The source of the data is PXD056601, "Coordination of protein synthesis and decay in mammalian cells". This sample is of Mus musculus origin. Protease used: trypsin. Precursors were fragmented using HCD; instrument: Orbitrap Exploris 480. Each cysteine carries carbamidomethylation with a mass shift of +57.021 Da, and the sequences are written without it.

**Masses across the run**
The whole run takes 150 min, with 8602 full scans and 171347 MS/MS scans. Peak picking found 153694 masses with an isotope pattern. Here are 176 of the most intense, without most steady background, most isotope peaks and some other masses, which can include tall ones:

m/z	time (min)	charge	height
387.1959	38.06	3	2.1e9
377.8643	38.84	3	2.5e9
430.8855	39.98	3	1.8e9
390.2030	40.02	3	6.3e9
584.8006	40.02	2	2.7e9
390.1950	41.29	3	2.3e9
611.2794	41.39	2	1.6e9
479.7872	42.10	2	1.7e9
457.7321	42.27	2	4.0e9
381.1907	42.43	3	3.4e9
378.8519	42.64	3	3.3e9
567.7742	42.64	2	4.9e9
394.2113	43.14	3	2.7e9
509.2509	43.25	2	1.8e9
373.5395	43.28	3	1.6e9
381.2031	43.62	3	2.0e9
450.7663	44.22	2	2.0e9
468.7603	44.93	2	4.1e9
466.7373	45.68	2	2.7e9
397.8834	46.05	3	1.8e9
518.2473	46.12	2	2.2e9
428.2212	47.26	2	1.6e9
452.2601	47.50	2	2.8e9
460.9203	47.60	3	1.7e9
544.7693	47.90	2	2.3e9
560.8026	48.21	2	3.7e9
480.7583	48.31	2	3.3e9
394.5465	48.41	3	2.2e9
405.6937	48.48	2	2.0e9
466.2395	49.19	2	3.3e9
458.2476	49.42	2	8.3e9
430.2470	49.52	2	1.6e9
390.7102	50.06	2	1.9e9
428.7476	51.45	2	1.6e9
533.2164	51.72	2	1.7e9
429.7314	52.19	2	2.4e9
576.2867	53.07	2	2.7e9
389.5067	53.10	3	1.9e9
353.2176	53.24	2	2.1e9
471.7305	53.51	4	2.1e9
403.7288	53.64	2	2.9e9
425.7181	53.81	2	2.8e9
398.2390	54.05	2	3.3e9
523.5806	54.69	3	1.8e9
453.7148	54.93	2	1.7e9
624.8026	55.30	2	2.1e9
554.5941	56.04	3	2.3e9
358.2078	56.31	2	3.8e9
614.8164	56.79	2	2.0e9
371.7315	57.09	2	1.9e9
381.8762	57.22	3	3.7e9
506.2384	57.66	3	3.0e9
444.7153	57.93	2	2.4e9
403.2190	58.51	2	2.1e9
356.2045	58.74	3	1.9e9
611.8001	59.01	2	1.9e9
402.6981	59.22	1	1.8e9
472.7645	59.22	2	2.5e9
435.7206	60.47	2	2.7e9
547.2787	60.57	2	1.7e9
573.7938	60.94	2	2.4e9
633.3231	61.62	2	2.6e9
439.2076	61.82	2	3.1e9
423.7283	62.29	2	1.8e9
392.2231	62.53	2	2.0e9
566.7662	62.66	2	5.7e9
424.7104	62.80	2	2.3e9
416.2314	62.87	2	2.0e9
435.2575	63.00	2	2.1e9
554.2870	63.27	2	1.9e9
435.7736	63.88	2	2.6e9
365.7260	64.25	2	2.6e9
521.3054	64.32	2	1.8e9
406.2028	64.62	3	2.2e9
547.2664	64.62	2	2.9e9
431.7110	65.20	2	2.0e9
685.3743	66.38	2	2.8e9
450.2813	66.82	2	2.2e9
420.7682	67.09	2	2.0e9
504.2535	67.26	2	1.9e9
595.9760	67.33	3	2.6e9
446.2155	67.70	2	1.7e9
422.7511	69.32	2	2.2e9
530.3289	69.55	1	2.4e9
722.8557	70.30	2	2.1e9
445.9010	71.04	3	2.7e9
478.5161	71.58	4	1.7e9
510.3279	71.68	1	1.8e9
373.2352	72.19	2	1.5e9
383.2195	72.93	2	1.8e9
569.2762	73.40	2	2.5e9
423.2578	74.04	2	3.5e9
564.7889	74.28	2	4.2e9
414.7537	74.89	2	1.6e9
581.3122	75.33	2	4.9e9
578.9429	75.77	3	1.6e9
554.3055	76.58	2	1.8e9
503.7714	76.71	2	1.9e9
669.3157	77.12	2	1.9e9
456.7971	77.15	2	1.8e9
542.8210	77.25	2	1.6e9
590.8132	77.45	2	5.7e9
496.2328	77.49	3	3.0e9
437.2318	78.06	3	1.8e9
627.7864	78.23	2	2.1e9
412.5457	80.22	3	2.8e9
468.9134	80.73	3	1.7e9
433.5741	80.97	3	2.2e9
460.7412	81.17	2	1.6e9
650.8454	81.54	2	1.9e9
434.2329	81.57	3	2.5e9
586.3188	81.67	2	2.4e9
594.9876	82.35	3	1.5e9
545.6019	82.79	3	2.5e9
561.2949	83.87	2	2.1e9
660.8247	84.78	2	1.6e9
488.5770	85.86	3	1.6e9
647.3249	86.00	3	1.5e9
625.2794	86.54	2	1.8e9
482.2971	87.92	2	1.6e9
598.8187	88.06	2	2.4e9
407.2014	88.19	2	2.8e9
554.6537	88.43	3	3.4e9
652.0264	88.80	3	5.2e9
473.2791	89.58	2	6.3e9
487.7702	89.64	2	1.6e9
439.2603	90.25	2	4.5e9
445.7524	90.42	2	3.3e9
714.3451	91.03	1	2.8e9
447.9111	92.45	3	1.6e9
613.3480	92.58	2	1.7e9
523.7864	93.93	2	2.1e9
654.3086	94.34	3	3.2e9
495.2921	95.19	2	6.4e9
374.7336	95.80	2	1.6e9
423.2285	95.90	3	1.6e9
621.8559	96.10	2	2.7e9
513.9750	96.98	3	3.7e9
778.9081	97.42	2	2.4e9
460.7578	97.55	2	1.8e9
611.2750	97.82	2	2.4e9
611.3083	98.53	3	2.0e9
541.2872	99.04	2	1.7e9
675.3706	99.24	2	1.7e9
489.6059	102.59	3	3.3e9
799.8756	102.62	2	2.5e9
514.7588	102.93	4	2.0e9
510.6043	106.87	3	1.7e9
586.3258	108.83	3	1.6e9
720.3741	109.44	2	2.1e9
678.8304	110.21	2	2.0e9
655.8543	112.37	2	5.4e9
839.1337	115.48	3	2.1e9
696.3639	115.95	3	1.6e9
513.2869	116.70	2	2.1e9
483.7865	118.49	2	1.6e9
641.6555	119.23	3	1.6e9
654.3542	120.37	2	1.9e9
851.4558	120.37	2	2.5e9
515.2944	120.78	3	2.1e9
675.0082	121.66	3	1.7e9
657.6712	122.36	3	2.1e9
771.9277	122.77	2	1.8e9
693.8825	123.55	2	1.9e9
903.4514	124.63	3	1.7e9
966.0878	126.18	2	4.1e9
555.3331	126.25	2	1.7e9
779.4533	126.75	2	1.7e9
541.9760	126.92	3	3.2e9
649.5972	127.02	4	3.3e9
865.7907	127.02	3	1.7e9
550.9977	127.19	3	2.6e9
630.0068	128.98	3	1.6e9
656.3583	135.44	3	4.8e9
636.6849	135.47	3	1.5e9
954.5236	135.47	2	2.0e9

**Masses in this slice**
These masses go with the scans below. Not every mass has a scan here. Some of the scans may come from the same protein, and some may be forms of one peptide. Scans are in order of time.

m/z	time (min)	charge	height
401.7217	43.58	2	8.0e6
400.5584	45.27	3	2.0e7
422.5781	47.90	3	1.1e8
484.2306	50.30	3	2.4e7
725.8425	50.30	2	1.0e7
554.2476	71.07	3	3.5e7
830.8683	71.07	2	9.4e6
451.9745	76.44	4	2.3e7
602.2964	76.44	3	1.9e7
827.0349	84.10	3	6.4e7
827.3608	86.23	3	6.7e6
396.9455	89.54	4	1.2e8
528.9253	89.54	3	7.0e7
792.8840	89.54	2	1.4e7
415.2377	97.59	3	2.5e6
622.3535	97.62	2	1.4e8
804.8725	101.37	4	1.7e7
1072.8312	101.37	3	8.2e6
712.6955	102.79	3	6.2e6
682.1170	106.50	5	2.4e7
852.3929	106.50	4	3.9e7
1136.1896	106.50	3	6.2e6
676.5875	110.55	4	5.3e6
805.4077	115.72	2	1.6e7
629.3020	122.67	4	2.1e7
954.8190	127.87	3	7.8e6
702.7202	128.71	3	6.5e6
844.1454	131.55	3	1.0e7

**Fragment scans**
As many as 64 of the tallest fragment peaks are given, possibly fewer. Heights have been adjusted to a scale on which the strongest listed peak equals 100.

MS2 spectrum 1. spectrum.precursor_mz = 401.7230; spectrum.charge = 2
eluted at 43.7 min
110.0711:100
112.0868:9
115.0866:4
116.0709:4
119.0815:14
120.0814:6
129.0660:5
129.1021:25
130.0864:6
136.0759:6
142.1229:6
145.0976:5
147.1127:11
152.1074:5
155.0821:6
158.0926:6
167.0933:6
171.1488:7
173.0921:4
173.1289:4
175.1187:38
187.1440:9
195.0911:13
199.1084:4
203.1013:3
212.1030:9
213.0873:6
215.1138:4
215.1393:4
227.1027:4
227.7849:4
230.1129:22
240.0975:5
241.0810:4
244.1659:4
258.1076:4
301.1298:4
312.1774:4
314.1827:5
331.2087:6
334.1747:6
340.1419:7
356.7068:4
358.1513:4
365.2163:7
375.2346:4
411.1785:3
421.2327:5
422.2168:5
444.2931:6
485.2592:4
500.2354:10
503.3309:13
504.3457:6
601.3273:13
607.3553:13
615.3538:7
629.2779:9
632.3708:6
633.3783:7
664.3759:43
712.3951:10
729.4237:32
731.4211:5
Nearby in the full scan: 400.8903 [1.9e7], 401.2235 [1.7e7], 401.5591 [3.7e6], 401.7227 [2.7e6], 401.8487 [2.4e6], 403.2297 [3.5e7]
Possible identities:
  HGYIVGR selected as M+1	98%
Protein: Nitric oxide-associated protein 1 (Noa1, Q9JJG9)
Peak assignments: immonium H 110.0711, y6 664.3759, y1 175.1187, y5 607.3553, immonium R-NH3 112.0868, b3-H2O 340.1419, y3 331.2087, internal GYI 334.1747, y4 444.2931, y1-NH3 158.0926, immonium Y 136.0759, a2 167.0933, y3-NH3 314.1827, b3 358.1513, y2-NH3 215.1138

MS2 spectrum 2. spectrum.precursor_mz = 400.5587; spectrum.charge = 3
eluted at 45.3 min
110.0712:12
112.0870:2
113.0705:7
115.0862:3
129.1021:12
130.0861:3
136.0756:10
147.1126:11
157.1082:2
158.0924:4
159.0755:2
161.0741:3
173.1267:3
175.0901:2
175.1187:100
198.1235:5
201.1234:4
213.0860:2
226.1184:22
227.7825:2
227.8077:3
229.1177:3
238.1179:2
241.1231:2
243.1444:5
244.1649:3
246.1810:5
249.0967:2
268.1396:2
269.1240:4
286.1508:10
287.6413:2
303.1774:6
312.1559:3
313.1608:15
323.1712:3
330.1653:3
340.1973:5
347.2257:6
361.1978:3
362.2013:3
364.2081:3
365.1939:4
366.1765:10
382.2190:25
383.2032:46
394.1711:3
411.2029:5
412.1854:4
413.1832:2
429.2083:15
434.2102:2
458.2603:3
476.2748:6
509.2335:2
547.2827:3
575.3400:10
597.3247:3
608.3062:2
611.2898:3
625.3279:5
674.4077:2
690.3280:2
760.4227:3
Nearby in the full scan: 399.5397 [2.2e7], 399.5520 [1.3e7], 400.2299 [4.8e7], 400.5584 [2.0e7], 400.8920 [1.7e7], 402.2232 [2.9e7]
Possible identities:
  KENGPVVETVK	98%
Protein: Polyribonucleotide nucleotidyltransferase 1, mitochondrial (Pnpt1, Q8K1R3)
Peak assignments: b4 429.2083, y1-H2O 129.1021, y1 147.1126, y5 575.3400, y4 476.2748, y3 347.2257, y2 246.1810, b6 625.3279, b4-H2O 411.2029, b4-NH3 412.1854, y1-NH3 130.0861, y4-H2O 458.2603, b6-NH3 608.3062, y6 674.4077, b5-NH3 509.2335

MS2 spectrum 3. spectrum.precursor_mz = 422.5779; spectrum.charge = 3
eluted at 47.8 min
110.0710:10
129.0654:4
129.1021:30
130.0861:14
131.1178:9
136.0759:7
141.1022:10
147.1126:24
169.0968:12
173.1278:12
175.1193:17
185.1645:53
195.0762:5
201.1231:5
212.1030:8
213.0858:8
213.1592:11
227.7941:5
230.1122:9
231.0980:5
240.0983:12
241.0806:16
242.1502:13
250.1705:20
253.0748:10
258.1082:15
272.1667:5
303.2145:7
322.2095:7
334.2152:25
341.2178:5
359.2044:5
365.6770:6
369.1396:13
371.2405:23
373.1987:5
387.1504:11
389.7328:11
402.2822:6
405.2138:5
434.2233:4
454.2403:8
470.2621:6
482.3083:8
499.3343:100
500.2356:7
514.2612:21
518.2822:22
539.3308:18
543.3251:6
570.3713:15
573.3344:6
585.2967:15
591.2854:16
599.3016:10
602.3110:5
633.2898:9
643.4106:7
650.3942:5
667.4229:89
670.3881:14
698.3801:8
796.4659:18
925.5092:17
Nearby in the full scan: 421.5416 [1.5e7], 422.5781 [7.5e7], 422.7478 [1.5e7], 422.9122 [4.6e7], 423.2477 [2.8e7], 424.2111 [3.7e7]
Possible identities:
  QVLEEIFFLK	80%
Protein: Serine/threonine-protein kinase SMG1 (Smg1, Q8BKX6), if the peptide is right
Peak assignments: y5 667.4229, y1-H2O 129.1021, y5²⁺ 334.2152, y1 147.1126, y6 796.4659, y7 925.5092, y1-NH3 130.0861, y6-H2O²⁺ 389.7328, b5 599.3016, b4 470.2621, b3 341.2178, y5-NH3 650.3942

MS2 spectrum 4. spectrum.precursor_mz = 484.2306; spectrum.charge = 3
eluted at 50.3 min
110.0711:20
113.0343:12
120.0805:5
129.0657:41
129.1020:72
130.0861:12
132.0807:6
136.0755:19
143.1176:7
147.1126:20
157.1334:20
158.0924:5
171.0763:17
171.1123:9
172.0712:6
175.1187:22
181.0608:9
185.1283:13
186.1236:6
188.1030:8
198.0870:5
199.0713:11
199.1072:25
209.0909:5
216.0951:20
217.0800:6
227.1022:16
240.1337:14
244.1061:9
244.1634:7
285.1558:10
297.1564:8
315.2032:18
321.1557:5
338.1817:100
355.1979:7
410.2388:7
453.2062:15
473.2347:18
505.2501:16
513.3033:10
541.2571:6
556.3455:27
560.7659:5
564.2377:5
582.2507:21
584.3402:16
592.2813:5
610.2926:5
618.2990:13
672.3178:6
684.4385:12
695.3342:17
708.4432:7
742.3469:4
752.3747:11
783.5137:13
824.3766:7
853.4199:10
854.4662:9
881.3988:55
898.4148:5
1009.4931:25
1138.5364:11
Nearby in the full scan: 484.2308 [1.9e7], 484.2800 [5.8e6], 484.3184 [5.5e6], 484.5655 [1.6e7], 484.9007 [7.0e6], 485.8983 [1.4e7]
Possible identities:
  TNPEKGEIEDYR	99%
Protein: Polyribonucleotide nucleotidyltransferase 1, mitochondrial (Pnpt1, Q8K1R3)
Peak assignments: y2 338.1817, y7 881.3988, y8 1009.4931, internal PE-CO 199.1072, y1 175.1187, y4 582.2507, b2 216.0951, immonium Y 136.0755, y5 695.3342, internal PE 227.1022, y8²⁺ 505.2501, y3 453.2062, y10²⁺ 618.2990, y9 1138.5364, b2-NH3 199.0713, a3 285.1558, a2 188.1030, y6 824.3766, internal PEK 355.1979, internal KG 186.1236, internal PEKGE 541.2571, y2-NH3 321.1557, y1-NH3 158.0924, y4-H2O 564.2377, y9-H2O²⁺ 560.7659, internal PE-H2O 209.0909, b2-H2O 198.0870

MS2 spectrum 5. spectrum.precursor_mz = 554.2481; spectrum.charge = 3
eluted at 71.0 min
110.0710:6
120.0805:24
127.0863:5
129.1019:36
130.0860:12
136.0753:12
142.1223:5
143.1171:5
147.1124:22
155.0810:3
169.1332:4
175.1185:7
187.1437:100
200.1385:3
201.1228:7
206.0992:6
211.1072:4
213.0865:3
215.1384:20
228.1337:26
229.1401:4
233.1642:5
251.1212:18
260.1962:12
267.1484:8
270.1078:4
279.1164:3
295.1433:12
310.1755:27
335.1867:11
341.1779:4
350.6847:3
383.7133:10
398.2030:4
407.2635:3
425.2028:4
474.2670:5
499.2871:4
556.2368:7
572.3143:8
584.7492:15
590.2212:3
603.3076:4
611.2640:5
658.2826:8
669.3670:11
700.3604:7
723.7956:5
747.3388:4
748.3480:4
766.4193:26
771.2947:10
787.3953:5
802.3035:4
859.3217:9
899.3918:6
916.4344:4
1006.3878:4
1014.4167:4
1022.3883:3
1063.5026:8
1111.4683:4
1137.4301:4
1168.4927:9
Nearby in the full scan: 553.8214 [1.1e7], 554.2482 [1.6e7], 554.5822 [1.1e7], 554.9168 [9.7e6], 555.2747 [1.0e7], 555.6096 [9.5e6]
Possible identities:
  TIMFGPDKCGEDYK	99%
Protein: Calnexin (Canx, P35564) (or a close relative)
Peak assignments: a2 187.1437, y1-H2O 129.1019, y2 310.1755, immonium F 120.0805, y1 147.1124, b2 215.1384, internal MF-CO 251.1212, y10²⁺ 584.7492, y1-NH3 130.0860, immonium Y 136.0753, y6 771.2947, y10 1168.4927, y11²⁺ 658.2826, y9²⁺ 556.2368, y7 899.3918, y5 611.2640, internal GP-CO 127.0863, internal GPD 270.1078, y8 1014.4167, y9 1111.4683, internal GPDK 398.2030, y3 425.2028, internal MF 279.1164, internal GP 155.0810, internal PD 213.0865

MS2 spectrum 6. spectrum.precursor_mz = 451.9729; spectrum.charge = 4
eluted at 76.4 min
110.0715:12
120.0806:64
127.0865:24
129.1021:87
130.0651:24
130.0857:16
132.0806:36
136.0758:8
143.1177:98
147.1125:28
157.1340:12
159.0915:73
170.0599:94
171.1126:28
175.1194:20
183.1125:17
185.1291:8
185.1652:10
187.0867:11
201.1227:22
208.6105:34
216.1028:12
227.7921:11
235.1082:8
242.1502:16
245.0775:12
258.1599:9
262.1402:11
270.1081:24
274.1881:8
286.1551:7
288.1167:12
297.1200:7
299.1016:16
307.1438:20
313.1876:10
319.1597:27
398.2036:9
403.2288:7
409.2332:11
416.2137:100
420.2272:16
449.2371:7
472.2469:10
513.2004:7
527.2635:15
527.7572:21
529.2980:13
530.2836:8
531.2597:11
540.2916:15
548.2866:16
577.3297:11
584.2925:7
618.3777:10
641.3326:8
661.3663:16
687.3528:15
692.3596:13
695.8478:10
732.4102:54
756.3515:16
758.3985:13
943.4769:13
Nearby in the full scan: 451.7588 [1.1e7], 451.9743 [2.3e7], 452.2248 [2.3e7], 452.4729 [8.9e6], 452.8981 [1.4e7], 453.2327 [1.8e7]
Possible identities:
  WEVDEMKETKLPGDK	90%
Protein: Calnexin (Canx, P35564)
Peak assignments: y4 416.2137, y1-H2O 129.1021, immonium W 159.0915, y4²⁺ 208.6105, y1 147.1125, y3 319.1597, internal PGD 270.1081, y1-NH3 130.0857, y5 529.2980, y2 262.1402, y12²⁺ 695.8478, y4-H2O 398.2036
Likely also present: VWQGQAFHLDR [z=3] - y1 175.1194, b2 286.1551, y3 403.2288, y4 540.2916, y5 687.3528, y6 758.3985, y8 943.4769

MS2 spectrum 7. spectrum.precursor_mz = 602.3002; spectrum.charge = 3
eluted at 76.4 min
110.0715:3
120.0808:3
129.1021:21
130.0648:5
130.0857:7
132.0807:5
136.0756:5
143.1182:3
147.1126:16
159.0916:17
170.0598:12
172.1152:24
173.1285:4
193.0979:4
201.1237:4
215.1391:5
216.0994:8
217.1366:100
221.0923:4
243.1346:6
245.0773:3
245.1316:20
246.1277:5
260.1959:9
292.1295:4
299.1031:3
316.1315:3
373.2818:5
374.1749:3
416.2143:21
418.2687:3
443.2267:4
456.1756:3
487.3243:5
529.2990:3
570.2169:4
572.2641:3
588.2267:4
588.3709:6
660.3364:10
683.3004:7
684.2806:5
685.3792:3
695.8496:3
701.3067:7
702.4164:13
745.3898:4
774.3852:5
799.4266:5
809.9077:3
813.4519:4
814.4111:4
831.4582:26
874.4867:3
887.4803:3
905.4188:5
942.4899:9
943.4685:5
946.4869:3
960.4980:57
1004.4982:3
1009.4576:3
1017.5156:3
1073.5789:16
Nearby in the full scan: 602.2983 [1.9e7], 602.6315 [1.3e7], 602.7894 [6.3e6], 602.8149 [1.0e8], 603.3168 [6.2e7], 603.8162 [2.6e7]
The same neutral mass as scan 6, at another charge and at about the same time. The peaks in common include scan 6's y1, y4, y5 and y12²⁺.
Possible identities:
  WEVDEMKETKLPGDK	90%
Protein: Calnexin (Canx, P35564)
Peak assignments: y4 416.2143, y1-H2O 129.1021, immonium W 159.0916, y1 147.1126, y1-NH3 130.0857, y13²⁺ 745.3898, y5 529.2990, y8 887.4803, y14²⁺ 809.9077, y12²⁺ 695.8496, b2 316.1315
Likely also present: MLEENTNILK [z=2] - b2 245.1316, y2 260.1959, y3 373.2818, b3 374.1749, y4 487.3243, y5 588.3709, y6 702.4164, y7 831.4582, y8 960.4980, y9 1073.5789

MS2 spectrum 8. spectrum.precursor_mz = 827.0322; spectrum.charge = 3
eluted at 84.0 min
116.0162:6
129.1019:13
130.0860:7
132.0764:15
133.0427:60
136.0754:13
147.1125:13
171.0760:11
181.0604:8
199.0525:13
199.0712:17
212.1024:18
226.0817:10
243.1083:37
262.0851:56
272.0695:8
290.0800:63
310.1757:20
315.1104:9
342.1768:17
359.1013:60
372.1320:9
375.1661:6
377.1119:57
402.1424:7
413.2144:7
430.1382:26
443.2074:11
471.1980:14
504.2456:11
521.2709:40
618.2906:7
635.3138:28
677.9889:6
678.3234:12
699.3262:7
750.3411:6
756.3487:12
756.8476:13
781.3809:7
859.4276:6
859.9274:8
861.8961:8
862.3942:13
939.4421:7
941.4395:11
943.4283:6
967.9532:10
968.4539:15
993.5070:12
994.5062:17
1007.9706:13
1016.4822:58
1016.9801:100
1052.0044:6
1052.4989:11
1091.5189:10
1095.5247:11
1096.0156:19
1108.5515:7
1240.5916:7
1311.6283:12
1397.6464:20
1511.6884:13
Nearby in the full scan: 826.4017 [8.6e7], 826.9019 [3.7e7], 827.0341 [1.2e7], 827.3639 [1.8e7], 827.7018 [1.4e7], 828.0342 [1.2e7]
Possible identities:
  CESAPGCGVWQRPMIDNPNYK	99%
Protein: Calnexin (Canx, P35564)
Peak assignments: y17²⁺ M+1 1016.9801, b2 290.0800, b3-H2O 359.1013, a1 133.0427, y17²⁺ 1016.4822, b3 377.1119, a2 262.0851, y4 521.2709, y5 635.3138, b4-H2O 430.1382, y2 310.1757, internal NP 212.1024, y16²⁺ M+1 968.4539, internal PGCGV 471.1980, y17-NH3²⁺ 1007.9706, y1-H2O 129.1019, y1 147.1125, immonium Y 136.0754, y4-NH3 504.2456, y18²⁺ M+1 1052.4989, y16²⁺ 967.9532, y9 1091.5189, internal PGC 315.1104, internal PGCG 372.1320, b2-H2O 272.0695, y14²⁺ M+1 859.9274, y12²⁺ 781.3809, y15²⁺ 939.4421, y5-NH3 618.2906, y1-NH3 130.0860, y14²⁺ 859.4276, internal PNY 375.1661, y6 750.3411, y18²⁺ 1052.0044

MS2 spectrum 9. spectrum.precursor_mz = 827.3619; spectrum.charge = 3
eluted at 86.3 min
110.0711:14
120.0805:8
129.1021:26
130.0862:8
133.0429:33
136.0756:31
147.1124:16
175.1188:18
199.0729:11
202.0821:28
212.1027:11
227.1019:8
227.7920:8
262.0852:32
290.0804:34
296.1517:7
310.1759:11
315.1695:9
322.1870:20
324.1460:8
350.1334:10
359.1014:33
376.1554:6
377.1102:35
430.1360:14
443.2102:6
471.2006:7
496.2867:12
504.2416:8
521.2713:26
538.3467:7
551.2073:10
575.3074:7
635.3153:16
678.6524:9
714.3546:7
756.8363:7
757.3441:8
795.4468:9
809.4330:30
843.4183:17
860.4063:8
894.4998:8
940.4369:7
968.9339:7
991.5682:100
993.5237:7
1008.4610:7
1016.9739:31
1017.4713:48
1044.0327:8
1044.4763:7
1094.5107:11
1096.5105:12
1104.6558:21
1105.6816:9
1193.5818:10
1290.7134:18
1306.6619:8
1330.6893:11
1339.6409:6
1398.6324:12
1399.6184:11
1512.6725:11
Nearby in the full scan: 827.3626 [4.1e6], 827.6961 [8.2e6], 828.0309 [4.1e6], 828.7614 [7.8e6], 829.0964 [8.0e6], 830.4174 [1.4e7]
Against scan 8, the neutral mass is about 0.99 Da heavier. Recurring here: scan 8's b2, b3, y1, y2, y4 and y5. Moved by the same mass, divided by the ion's charge: that scan's y17²⁺ to 1016.9739.
Possible identities:
  CESAPGCGVWQ[+0.9840]RPMIDNPNYK	75%
Protein: Calnexin (Canx, P35564), if the peptide is right
Peak assignments: y17²⁺ M+1 1017.4713, b3 377.1102, b2 290.0804, b3-H2O 359.1014, a1 133.0429, a2 262.0852, y17²⁺ 1016.9739, immonium Y 136.0756, y1-H2O 129.1021, y4 521.2713, y5 635.3153, y1 147.1124, b4-H2O 430.1360, y2 310.1759, y4-NH3 504.2416, y1-NH3 130.0862, internal PGCGV 471.2006, y17-NH3²⁺ 1008.4610

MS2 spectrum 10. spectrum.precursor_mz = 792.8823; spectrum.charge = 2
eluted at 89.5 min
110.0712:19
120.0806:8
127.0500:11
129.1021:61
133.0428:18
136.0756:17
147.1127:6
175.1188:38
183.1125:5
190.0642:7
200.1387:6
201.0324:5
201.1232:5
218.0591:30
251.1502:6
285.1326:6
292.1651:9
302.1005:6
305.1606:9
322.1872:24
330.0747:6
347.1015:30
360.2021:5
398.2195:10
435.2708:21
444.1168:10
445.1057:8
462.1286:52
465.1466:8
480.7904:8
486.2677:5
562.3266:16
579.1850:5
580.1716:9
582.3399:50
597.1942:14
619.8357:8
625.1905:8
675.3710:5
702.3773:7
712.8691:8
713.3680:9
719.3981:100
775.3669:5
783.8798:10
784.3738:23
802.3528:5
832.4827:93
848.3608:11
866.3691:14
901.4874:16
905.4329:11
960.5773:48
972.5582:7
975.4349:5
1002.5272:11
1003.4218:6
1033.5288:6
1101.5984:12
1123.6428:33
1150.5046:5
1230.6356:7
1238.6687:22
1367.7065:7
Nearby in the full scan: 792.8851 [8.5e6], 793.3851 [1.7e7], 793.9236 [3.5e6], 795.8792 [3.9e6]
Possible identities:
  CGEDYKLHFIFR	99%
Protein: Calnexin (Canx, P35564)
Peak assignments: y5 719.3981, y6 832.4827, b4 462.1286, y4 582.3399, y7 960.5773, y1 175.1188, y8 1123.6428, b2 218.0591, b3 347.1015, y2 322.1872, parent-NH3²⁺ 784.3738, y9 1238.6687, y3 435.2708, immonium H 110.0712, a1 133.0428, immonium Y 136.0756, y8²⁺ 562.3266, b7 866.3691, a5 597.1942, b7-H2O 848.3608, b4-H2O 444.1168, internal LHF 398.2195, parent-H2O²⁺ 783.8798, internal YK 292.1651, y2-NH3 305.1606, y11²⁺ M+1 713.3680, b5 625.1905, y9²⁺ 619.8357, y11²⁺ 712.8691, y7²⁺ 480.7904, immonium F 120.0806, a2 190.0642, y5-NH3 702.3773, y10 1367.7065, b8 1003.4218, internal LH 251.1502, internal GED 302.1005, internal HF 285.1326, b9 1150.5046, a8 975.4349

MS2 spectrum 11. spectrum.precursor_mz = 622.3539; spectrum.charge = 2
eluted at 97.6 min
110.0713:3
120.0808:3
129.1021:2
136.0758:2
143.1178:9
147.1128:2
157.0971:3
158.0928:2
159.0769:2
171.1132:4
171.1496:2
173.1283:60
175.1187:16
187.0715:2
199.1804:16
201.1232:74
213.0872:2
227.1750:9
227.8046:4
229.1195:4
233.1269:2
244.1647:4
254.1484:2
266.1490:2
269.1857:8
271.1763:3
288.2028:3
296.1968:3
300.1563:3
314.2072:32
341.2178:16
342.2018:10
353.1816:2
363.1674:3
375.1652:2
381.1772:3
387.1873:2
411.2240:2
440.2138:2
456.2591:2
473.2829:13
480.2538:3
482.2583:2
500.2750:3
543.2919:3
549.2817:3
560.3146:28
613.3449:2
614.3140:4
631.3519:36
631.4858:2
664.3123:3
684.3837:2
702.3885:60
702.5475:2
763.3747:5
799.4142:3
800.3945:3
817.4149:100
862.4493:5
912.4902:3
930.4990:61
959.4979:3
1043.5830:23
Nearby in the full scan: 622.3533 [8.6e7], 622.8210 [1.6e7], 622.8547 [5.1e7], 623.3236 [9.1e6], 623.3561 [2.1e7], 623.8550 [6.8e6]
Possible identities:
  SLLLDAASGQLR	99%
Protein: Putative phospholipase B-like 2 (Plbd2, Q3TCN2)
Peak assignments: y8 817.4149, b2 201.1232, y9 930.4990, a2 173.1283, y7 702.3885, y6 631.3519, b3 314.2072, y5 560.3146, y10 1043.5830, internal LL-CO 199.1804, y1 175.1187, y4 473.2829, internal LLD 342.2018, internal LL 227.1750, internal LD 229.1195, b3-H2O 296.1968, y8-NH3 800.3945, y9-H2O 912.4902, internal LDA 300.1563, y2 288.2028, y5-NH3 543.2919, y2-NH3 271.1763, y1-NH3 158.0928, y4-NH3 456.2591, internal AS 159.0769, internal DA 187.0715

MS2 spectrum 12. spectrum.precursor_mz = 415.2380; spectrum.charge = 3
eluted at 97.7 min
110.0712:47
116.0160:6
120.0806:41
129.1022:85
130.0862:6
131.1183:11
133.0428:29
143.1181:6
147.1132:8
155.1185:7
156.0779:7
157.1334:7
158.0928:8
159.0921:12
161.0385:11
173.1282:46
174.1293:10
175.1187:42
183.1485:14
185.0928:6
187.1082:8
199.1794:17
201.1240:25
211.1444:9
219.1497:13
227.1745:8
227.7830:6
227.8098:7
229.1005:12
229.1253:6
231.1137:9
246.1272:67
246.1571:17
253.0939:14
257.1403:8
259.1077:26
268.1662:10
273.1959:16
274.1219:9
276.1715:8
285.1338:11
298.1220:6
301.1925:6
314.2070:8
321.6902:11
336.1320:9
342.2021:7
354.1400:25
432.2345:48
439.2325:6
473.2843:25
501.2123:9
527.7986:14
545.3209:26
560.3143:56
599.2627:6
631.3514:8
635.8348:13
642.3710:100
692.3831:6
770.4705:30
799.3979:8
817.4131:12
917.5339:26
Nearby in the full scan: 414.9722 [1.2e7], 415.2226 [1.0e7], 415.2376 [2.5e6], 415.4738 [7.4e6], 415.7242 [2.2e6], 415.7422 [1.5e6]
The same neutral mass as scan 11, at another charge and at about the same time. Recurring here: scan 11's b2, b3, y1, y4, y5, y6 and y8.
Possible identities:
  SLLLDAASGQLR	99%
Protein: Putative phospholipase B-like 2 (Plbd2, Q3TCN2)
Peak assignments: y5 560.3143, a2 173.1282, y1 175.1187, b2 201.1240, y4 473.2843, y8 817.4131, a2 M+1 174.1293, y6 631.3514, y1-NH3 158.0928, y8-H2O 799.3979, b3 314.2070, internal LLD 342.2021
Likely also present: ICLTDHFKPLWAR [z=4] - y2 246.1571, b2 274.1219, y3 432.2345, y4 545.3209, y5 642.3710, y6 770.4705, y7 917.5339

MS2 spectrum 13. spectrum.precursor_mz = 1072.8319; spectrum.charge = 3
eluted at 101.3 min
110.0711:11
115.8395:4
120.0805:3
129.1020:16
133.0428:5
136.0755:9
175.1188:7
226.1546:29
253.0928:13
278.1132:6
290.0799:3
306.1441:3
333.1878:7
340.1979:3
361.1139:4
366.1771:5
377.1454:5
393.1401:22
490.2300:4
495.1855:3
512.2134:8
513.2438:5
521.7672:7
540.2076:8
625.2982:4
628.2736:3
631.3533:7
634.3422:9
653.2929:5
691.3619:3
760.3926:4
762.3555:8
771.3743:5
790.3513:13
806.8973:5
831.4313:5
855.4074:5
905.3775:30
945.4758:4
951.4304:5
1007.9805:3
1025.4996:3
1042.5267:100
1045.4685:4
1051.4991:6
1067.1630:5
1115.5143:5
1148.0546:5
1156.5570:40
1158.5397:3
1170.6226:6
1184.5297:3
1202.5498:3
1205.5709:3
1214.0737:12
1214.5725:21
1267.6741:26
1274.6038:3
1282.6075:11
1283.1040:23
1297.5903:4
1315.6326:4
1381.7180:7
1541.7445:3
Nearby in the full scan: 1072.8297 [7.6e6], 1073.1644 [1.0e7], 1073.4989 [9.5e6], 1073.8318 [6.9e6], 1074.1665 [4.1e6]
Possible identities:
  YNDFLHDPLSLCEACNPKPNAENAISAR	99%
Protein: Putative phospholipase B-like 2 (Plbd2, Q3TCN2)
Peak assignments: y10 1042.5267, y21²⁺ 1156.5570, b7 905.3775, internal PK 226.1546, y12 1267.6741, y23²⁺ M+1 1283.1040, b3 393.1401, y22²⁺ M+1 1214.5725, b6 790.3513, internal HD 253.0928, y22²⁺ 1214.0737, y23²⁺ 1282.6075, immonium H 110.0711, y12²⁺ 634.3422, immonium Y 136.0755, a4 512.2134, a6 762.3555, b4 540.2076, y3 333.1878, y1 175.1188, y10²⁺ 521.7672, y6 631.3533, y13 1381.7180, y19²⁺ 1051.4991, b2 278.1132, y11 1170.6226, y21-NH3²⁺ 1148.0546, immonium C(cam) 133.0428, internal DFLH 513.2438, y8 831.4313, parent-NH3³⁺ 1067.1630, b9 1115.5143, internal LHD 366.1771, y15²⁺ 806.8973, y14²⁺ 771.3743, y17²⁺ 951.4304, internal NDF 377.1454, b5 653.2929, a5 625.2982, y9 945.4758, b11 1315.6326, y7 760.3926, internal NDFL 490.2300, y14 1541.7445, y10-NH3 1025.4996, b10-H2O 1184.5297, internal NPK 340.1979, y13²⁺ 691.3619, immonium F 120.0805, y18²⁺ 1007.9805, b10 1202.5498, internal CE 290.0799

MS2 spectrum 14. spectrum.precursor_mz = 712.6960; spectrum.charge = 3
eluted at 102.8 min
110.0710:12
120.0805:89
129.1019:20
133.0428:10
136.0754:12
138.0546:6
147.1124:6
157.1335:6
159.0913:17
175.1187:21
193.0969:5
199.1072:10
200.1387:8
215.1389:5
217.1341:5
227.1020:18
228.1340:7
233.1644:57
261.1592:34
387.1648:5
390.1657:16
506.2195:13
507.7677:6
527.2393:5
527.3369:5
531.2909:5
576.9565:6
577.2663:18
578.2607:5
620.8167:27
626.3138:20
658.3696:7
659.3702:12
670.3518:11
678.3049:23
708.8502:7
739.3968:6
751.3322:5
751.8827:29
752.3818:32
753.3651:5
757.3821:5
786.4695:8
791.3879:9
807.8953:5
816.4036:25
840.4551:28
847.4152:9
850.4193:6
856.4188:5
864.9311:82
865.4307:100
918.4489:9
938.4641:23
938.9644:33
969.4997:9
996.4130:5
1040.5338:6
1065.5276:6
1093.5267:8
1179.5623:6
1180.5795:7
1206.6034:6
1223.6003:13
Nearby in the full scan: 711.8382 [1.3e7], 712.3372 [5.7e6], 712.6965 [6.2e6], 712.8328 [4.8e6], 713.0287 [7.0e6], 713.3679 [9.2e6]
Possible identities:
  FLFPEYVPERTPEEQVR	99%
Protein: Nitric oxide-associated protein 1 (Noa1, Q9JJG9)
Peak assignments: y14²⁺ M+1 865.4307, immonium F 120.0805, y14²⁺ 864.9311, a2 233.1644, b2 261.1592, y15²⁺ M+1 938.9644, y12²⁺ M+1 752.3818, y12²⁺ 751.8827, y10²⁺ 620.8167, y13²⁺ 816.4036, y15²⁺ 938.4641, y1 175.1187, internal PE 227.1020, internal PEY 390.1657, y10-NH3 1223.6003, immonium Y 136.0754, y11²⁺ 670.3518, internal TP 199.1072, internal QV-CO 200.1387, internal QV 228.1340, y14³⁺ 576.9565, y8²⁺ 507.7677, y6 757.3821, y14-NH3²⁺ 856.4188, y4 531.2909, y13-NH3²⁺ 807.8953

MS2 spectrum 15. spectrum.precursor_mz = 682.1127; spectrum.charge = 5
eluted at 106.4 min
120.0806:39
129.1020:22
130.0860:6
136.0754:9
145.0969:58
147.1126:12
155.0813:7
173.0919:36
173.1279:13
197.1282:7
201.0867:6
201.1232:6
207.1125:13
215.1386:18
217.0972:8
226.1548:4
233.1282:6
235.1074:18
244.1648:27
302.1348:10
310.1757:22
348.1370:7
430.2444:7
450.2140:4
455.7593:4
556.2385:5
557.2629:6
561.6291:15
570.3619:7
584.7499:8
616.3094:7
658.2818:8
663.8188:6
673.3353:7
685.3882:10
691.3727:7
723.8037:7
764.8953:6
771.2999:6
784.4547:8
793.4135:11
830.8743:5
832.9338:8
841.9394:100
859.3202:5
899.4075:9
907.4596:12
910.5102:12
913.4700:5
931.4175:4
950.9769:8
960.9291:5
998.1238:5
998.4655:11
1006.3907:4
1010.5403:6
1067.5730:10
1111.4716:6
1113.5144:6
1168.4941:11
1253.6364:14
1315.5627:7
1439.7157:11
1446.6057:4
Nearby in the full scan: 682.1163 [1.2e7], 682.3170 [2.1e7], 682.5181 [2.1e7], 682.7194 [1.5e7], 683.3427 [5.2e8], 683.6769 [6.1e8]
Against scan 5, the neutral mass is about 1745.80 Da heavier. Shared peaks include that scan's y1, y2, y6, y9, y9²⁺, y10, y10²⁺ and y11²⁺.
Possible identities:
  TAELSLDQFHDKTPYTIMFGPDKCGEDYK	90%
Protein: Calnexin (Canx, P35564)
Peak assignments: a2 145.0969, immonium F 120.0806, b2 173.0919, y1-H2O 129.1020, y2 310.1757, y1 147.1126, y10 1168.4941, y25³⁺ M+1 998.4655, b3 302.1348, immonium Y 136.0754, y10²⁺ 584.7499, y11²⁺ 658.2818, y11 1315.5627, b2-H2O 155.0813, y12²⁺ 723.8037, y9 1111.4716, y6 771.2999, y1-NH3 130.0860, y16²⁺ 960.9291, y25³⁺ 998.1238, y14²⁺ 830.8743, y9²⁺ 556.2385, y23³⁺ 931.4175, y12 1446.6057

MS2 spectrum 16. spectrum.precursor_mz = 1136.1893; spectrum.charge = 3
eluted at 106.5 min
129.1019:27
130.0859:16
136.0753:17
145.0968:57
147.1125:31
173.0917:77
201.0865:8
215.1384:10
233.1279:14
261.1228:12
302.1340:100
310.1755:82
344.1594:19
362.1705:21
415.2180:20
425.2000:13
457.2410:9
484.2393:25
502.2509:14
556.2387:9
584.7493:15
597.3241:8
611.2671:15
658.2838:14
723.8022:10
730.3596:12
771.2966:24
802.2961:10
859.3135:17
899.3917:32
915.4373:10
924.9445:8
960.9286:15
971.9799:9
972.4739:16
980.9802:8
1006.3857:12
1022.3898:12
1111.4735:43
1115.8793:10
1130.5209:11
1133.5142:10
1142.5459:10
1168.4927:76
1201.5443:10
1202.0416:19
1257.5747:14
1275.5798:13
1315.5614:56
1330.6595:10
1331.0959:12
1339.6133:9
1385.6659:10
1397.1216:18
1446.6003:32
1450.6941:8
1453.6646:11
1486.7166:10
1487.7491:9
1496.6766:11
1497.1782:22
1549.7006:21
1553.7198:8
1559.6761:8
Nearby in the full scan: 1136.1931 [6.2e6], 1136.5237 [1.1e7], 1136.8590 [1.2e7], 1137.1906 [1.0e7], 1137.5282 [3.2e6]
The same neutral mass as scan 15, at another charge and at about the same time. Shared peaks include scan 15's y9²⁺, y10, y10²⁺, y11, y11²⁺, y12, y12²⁺ and y16²⁺.
Possible identities:
  TAELSLDQFHDKTPYTIMFGPDKCGEDYK	99%
Protein: Calnexin (Canx, P35564)
Peak assignments: b3 302.1340, y2 310.1755, b2 173.0917, y10 1168.4927, a2 145.0968, y11 1315.5614, y9 1111.4735, y12 1446.6003, y7 899.3917, y1 147.1125, y1-H2O 129.1019, b5-H2O 484.2393, y6 771.2966, y25²⁺ M+1 1497.1782, internal TPY 362.1705, b4 415.2180, internal TPY-H2O 344.1594, y20²⁺ M+1 1202.0416, immonium Y 136.0753, y1-NH3 130.0859, b17-NH3²⁺ 972.4739, y16²⁺ 960.9286, y5 611.2671, y10²⁺ 584.7493, b5 502.2509, b11 1257.5747, y11²⁺ 658.2838, internal PY-CO 233.1279, y3 425.2000, b7 730.3596, internal PY 261.1228, parent-NH3³⁺ 1130.5209, y25²⁺ 1496.6766, internal TI 215.1384, y12²⁺ 723.8022, b16-H2O²⁺ 915.4373, b13 1486.7166, b10 1142.5459, b12 1385.6659, y20²⁺ 1201.5443, b17-H2O²⁺ 971.9799, y9²⁺ 556.2387, y13 1559.6761, b6-H2O 597.3241, internal AE 201.0865, b17²⁺ 980.9802

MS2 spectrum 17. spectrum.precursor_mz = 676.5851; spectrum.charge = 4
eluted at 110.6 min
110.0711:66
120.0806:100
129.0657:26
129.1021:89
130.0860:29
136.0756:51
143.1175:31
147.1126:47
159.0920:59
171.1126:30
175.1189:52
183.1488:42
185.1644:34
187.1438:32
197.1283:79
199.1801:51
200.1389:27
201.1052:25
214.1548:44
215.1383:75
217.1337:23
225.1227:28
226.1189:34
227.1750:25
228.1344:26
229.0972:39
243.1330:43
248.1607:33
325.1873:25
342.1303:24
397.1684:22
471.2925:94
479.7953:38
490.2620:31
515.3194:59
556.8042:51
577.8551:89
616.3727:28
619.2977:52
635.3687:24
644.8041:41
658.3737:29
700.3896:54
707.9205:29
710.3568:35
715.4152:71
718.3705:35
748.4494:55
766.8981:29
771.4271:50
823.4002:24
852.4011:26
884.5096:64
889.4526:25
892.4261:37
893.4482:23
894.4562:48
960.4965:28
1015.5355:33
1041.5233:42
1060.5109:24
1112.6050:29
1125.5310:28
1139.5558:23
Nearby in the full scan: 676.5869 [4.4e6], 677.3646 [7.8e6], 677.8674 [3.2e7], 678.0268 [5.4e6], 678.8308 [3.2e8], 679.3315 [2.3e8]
Possible identities:
  QIELTPEDVKDAHWFYDTPGITK	90%
Protein: Nitric oxide-associated protein 1 (Noa1, Q9JJG9)
Peak assignments: immonium F 120.0806, y1-H2O 129.1021, immonium H 110.0711, y5 515.3194, immonium W 159.0920, immonium Y 136.0756, y8 894.4562, y1 147.1126, a2 214.1548, y9 1041.5233, y2 248.1607, y1-NH3 130.0860, y6 616.3727, b2-NH3 225.1227, y15²⁺ 889.4526, internal PED 342.1303, b14-NH3²⁺ 823.4002

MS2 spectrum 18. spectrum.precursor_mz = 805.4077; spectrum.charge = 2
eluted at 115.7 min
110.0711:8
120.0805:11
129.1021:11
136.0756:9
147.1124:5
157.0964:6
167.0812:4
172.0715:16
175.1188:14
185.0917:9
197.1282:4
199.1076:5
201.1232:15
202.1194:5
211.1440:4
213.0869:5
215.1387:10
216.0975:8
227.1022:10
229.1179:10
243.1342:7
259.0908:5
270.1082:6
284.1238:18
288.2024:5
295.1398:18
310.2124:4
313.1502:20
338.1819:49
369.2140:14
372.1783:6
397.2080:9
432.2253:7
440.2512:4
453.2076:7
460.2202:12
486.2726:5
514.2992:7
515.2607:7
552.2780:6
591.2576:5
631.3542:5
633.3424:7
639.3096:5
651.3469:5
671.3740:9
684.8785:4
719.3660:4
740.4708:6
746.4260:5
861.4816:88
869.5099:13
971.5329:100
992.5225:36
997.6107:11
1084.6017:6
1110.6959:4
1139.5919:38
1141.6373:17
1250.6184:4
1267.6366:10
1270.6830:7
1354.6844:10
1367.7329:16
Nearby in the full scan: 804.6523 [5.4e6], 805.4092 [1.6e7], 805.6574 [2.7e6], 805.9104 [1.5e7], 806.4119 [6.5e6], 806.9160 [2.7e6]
Possible identities:
  ASPSQFMPLVVDYR	99%
Protein: Polyribonucleotide nucleotidyltransferase 1, mitochondrial (Pnpt1, Q8K1R3)
Peak assignments: y7 861.4816, y2 338.1819, y9 1139.5919, y8 992.5225, internal PSQ 313.1502, internal PSQ-H2O 295.1398, y1 175.1188, internal PSQF 460.2202, immonium F 120.0805, y11 1354.6844, immonium Y 136.0756, y3 453.2076, y4 552.2780, y6-H2O 746.4260, internal PSQFM 591.2576, y5 651.3469, internal PLV 310.2124, y10-NH3 1250.6184
Likely also present: GNAPEGLPQLMEVVR [z=2] - b2 172.0715, y5 633.3424, b7 639.3096, y8 971.5329, y10 1141.6373, y11 1270.6830, y12 1367.7329

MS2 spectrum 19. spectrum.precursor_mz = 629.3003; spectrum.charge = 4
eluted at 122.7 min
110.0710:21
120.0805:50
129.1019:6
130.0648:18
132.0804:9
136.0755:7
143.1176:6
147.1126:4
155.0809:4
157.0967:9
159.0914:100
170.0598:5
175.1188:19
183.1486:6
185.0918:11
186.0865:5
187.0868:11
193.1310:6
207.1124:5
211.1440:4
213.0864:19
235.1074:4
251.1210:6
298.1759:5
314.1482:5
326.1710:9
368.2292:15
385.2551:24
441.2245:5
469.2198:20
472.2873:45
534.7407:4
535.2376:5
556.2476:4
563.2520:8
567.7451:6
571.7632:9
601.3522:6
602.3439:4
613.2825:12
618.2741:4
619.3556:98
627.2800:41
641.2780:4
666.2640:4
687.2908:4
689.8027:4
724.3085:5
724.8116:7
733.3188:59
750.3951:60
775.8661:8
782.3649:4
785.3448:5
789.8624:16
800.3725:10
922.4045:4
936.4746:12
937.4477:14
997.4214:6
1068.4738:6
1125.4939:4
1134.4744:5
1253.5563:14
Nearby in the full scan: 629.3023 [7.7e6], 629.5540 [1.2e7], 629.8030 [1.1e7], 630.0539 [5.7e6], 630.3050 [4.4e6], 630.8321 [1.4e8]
Possible identities:
  SPFHSMLHMGQPDLWMFSPIR	99%
Protein: Putative phospholipase B-like 2 (Plbd2, Q3TCN2)
Peak assignments: immonium W 159.0914, y5 619.3556, y6 750.3951, b13²⁺ 733.3188, immonium F 120.0805, y4 472.2873, b11²⁺ 627.2800, y3 385.2551, immonium H 110.0710, b4 469.2198, y1 175.1188, internal PD 213.0864, b14²⁺ 789.8624, y3-NH3 368.2292, b11 1253.5563, y7 936.4746, b2 185.0918, b7 800.3725, a2 157.0967, internal PDL 326.1710, b10²⁺ 563.2520, b13-NH3²⁺ 724.8116, y3²⁺ 193.1310, internal PI-CO 183.1486, b9 1068.4738, internal GQ 186.0865, b3-H2O 314.1482, b13-H2O²⁺ 724.3085, internal SPI 298.1759, a4 441.2245, b9²⁺ M+1 535.2376, internal FS-CO 207.1124, b10 1125.4939, b9²⁺ 534.7407, internal PI 211.1440, b5 556.2476, b6 687.2908, b7-H2O 782.3649, b11-H2O²⁺ 618.2741, internal FS 235.1074

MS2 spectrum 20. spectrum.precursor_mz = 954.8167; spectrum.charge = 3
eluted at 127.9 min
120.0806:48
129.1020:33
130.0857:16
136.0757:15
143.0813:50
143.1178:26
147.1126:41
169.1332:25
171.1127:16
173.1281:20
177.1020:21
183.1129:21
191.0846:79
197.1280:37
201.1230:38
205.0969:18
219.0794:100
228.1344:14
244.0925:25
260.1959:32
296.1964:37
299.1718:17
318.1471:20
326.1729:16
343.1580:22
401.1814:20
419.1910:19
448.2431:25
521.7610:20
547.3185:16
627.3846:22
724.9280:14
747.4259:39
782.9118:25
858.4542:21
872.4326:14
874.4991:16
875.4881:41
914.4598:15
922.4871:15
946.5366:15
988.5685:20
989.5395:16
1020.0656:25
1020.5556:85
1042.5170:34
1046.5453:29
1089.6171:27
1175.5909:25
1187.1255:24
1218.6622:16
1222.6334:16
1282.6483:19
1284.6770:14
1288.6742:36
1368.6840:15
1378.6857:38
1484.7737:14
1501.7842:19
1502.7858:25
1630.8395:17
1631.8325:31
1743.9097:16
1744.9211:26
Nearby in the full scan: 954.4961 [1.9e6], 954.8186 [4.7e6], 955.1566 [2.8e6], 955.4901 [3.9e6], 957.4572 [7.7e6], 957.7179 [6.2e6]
Possible identities:
  AVQTEKEQQIETVCETIQSLVDSVK	99%
Protein: Serine/threonine-protein kinase SMG1 (Smg1, Q8BKX6)
Peak assignments: y8 875.4881, y1 147.1126, y7 747.4259, y12 1378.6857, b9 1042.5170, y1-H2O 129.1020, y10 1089.6171, a2 143.1178, y4 448.2431, y8-NH3 858.4542, y9 988.5685, b9²⁺ 521.7610, y22²⁺ 1282.6483, b3 299.1718, y11 1218.6622, y1-NH3 130.0857, y5 547.3185, b2 171.1127, b8 914.4598, b12-NH3 1368.6840, b13 1484.7737

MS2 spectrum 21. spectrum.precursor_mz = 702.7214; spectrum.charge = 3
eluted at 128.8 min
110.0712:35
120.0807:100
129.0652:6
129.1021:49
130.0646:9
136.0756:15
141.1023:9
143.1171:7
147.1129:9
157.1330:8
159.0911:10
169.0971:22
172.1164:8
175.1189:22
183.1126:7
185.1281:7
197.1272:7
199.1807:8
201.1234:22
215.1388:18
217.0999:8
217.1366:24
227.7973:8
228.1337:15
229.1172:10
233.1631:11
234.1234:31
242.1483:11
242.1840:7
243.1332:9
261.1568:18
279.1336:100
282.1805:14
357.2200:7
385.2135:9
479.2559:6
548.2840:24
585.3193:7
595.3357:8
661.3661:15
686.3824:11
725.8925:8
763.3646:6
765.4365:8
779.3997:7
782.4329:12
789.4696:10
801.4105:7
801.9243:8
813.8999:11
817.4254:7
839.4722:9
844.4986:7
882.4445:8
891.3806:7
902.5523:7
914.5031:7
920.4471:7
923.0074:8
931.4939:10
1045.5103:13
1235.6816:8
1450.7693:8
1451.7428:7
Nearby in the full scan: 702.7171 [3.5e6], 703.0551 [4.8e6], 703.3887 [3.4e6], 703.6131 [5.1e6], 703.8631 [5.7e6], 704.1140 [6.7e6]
Possible identities:
  NFPALLNTGEFLKLPFER	90%
Protein: Kelch-like protein 9 (Klhl9, Q6ZPT1)
Peak assignments: immonium F 120.0807, a2 234.1234, y4 548.2840, y1 175.1189, y5 661.3661, internal PAL 282.1805, y13²⁺ 782.4329, y6 789.4696, y10 1235.6816, y12 1450.7693, y12²⁺ 725.8925, y16²⁺ 923.0074, y7 902.5523, y16-NH3²⁺ 914.5031

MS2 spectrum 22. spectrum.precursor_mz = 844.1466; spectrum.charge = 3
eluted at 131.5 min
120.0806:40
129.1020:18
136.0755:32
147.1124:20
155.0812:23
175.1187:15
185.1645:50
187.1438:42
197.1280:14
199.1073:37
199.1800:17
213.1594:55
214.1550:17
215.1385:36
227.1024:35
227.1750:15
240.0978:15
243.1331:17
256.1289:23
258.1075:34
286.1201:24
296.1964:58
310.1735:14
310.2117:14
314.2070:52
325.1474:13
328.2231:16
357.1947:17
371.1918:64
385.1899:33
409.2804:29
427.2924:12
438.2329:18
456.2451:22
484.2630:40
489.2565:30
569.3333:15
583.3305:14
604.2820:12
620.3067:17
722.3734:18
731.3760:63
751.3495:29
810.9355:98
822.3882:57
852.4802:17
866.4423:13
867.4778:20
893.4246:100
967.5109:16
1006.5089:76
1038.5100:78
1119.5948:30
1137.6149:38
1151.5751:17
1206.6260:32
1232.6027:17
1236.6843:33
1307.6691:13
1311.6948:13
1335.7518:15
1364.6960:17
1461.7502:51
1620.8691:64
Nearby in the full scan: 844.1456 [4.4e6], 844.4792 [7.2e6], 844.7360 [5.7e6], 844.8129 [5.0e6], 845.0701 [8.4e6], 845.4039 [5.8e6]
Possible identities:
  VLTILEQIPGMVVVADKTAELYK	99%
Protein: Putative phospholipase B-like 2 (Plbd2, Q3TCN2)
Peak assignments: y15²⁺ 810.9355, internal LEQ 371.1918, y15 1620.8691, b3-H2O 296.1964, b2 213.1594, b3 314.2070, a2 185.1645, y8²⁺ 484.2630, y10 1137.6149, internal PGMV 385.1899, y11 1236.6843, immonium Y 136.0755, y10-H2O 1119.5948, b4-H2O 409.2804, internal PGM 286.1201, y16²⁺ 867.4778, y1 147.1124, y1-H2O 129.1020, y7 852.4802, y8 967.5109, internal LTI 328.2231, y12 1335.7518, internal PGMVVV 583.3305, y2 310.1735, internal LTI-H2O 310.2117, b4 427.2924

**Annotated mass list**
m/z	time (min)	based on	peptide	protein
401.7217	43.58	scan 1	HGYIVGR selected as M+1	Noa1
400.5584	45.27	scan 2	KENGPVVETVK	Pnpt1
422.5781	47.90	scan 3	QVLEEIFFLK (uncertain)	Smg1, if the peptide is right
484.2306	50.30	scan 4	TNPEKGEIEDYR	Pnpt1
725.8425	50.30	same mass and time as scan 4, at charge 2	TNPEKGEIEDYR	Pnpt1
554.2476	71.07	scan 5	TIMFGPDKCGEDYK	Canx (or a close relative)
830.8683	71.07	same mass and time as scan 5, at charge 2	TIMFGPDKCGEDYK	Canx (or a close relative)
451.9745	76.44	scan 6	WEVDEMKETKLPGDK	Canx
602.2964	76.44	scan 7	WEVDEMKETKLPGDK	Canx
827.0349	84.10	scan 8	CESAPGCGVWQRPMIDNPNYK	Canx
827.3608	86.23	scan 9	CESAPGCGVWQ[+0.9840]RPMIDNPNYK (uncertain)	Canx, if the peptide is right
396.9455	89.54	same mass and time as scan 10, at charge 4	CGEDYKLHFIFR	Canx
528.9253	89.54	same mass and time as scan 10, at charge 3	CGEDYKLHFIFR	Canx
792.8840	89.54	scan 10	CGEDYKLHFIFR	Canx
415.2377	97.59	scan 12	SLLLDAASGQLR	Plbd2
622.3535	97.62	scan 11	SLLLDAASGQLR	Plbd2
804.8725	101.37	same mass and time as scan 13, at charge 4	YNDFLHDPLSLCEACNPKPNAENAISAR	Plbd2
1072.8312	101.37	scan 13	YNDFLHDPLSLCEACNPKPNAENAISAR	Plbd2
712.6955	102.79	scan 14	FLFPEYVPERTPEEQVR	Noa1
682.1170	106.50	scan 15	TAELSLDQFHDKTPYTIMFGPDKCGEDYK	Canx
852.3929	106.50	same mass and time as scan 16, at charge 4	TAELSLDQFHDKTPYTIMFGPDKCGEDYK	Canx
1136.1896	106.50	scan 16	TAELSLDQFHDKTPYTIMFGPDKCGEDYK	Canx
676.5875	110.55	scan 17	QIELTPEDVKDAHWFYDTPGITK	Noa1
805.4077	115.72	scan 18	ASPSQFMPLVVDYR	Pnpt1
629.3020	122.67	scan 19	SPFHSMLHMGQPDLWMFSPIR	Plbd2
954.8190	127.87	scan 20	AVQTEKEQQIETVCETIQSLVDSVK	Smg1
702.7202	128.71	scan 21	NFPALLNTGEFLKLPFER	Klhl9
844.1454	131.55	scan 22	VLTILEQIPGMVVVADKTAELYK	Plbd2

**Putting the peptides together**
- Scans 1, 14 and 17: 3 peptides of Nitric oxide-associated protein 1 (Noa1, Q9JJG9). These scans cover residues 71-87, 434-440 and 481-503 of its 693 residues.
- Scans 2, 4 and 18: 3 peptides of Polyribonucleotide nucleotidyltransferase 1, mitochondrial (Pnpt1, Q8K1R3). These scans cover residues 90-103, 517-528 and 601-611 of its 783 residues.
- Scans 5, 6, 7, 8, 10, 15 and 16: 5 peptides of Calnexin (Canx, P35564). These scans cover residues 105-119, 172-206 and 361-381 of its 591 residues. 1 of the peptides could also come from a close relative. Scan 9 may belong here too.
- Scans 11, 12, 13, 19 and 22: 4 peptides of Putative phospholipase B-like 2 (Plbd2, Q3TCN2). These scans cover residues 68-79, 402-424, 486-513 and 570-590 of its 594 residues.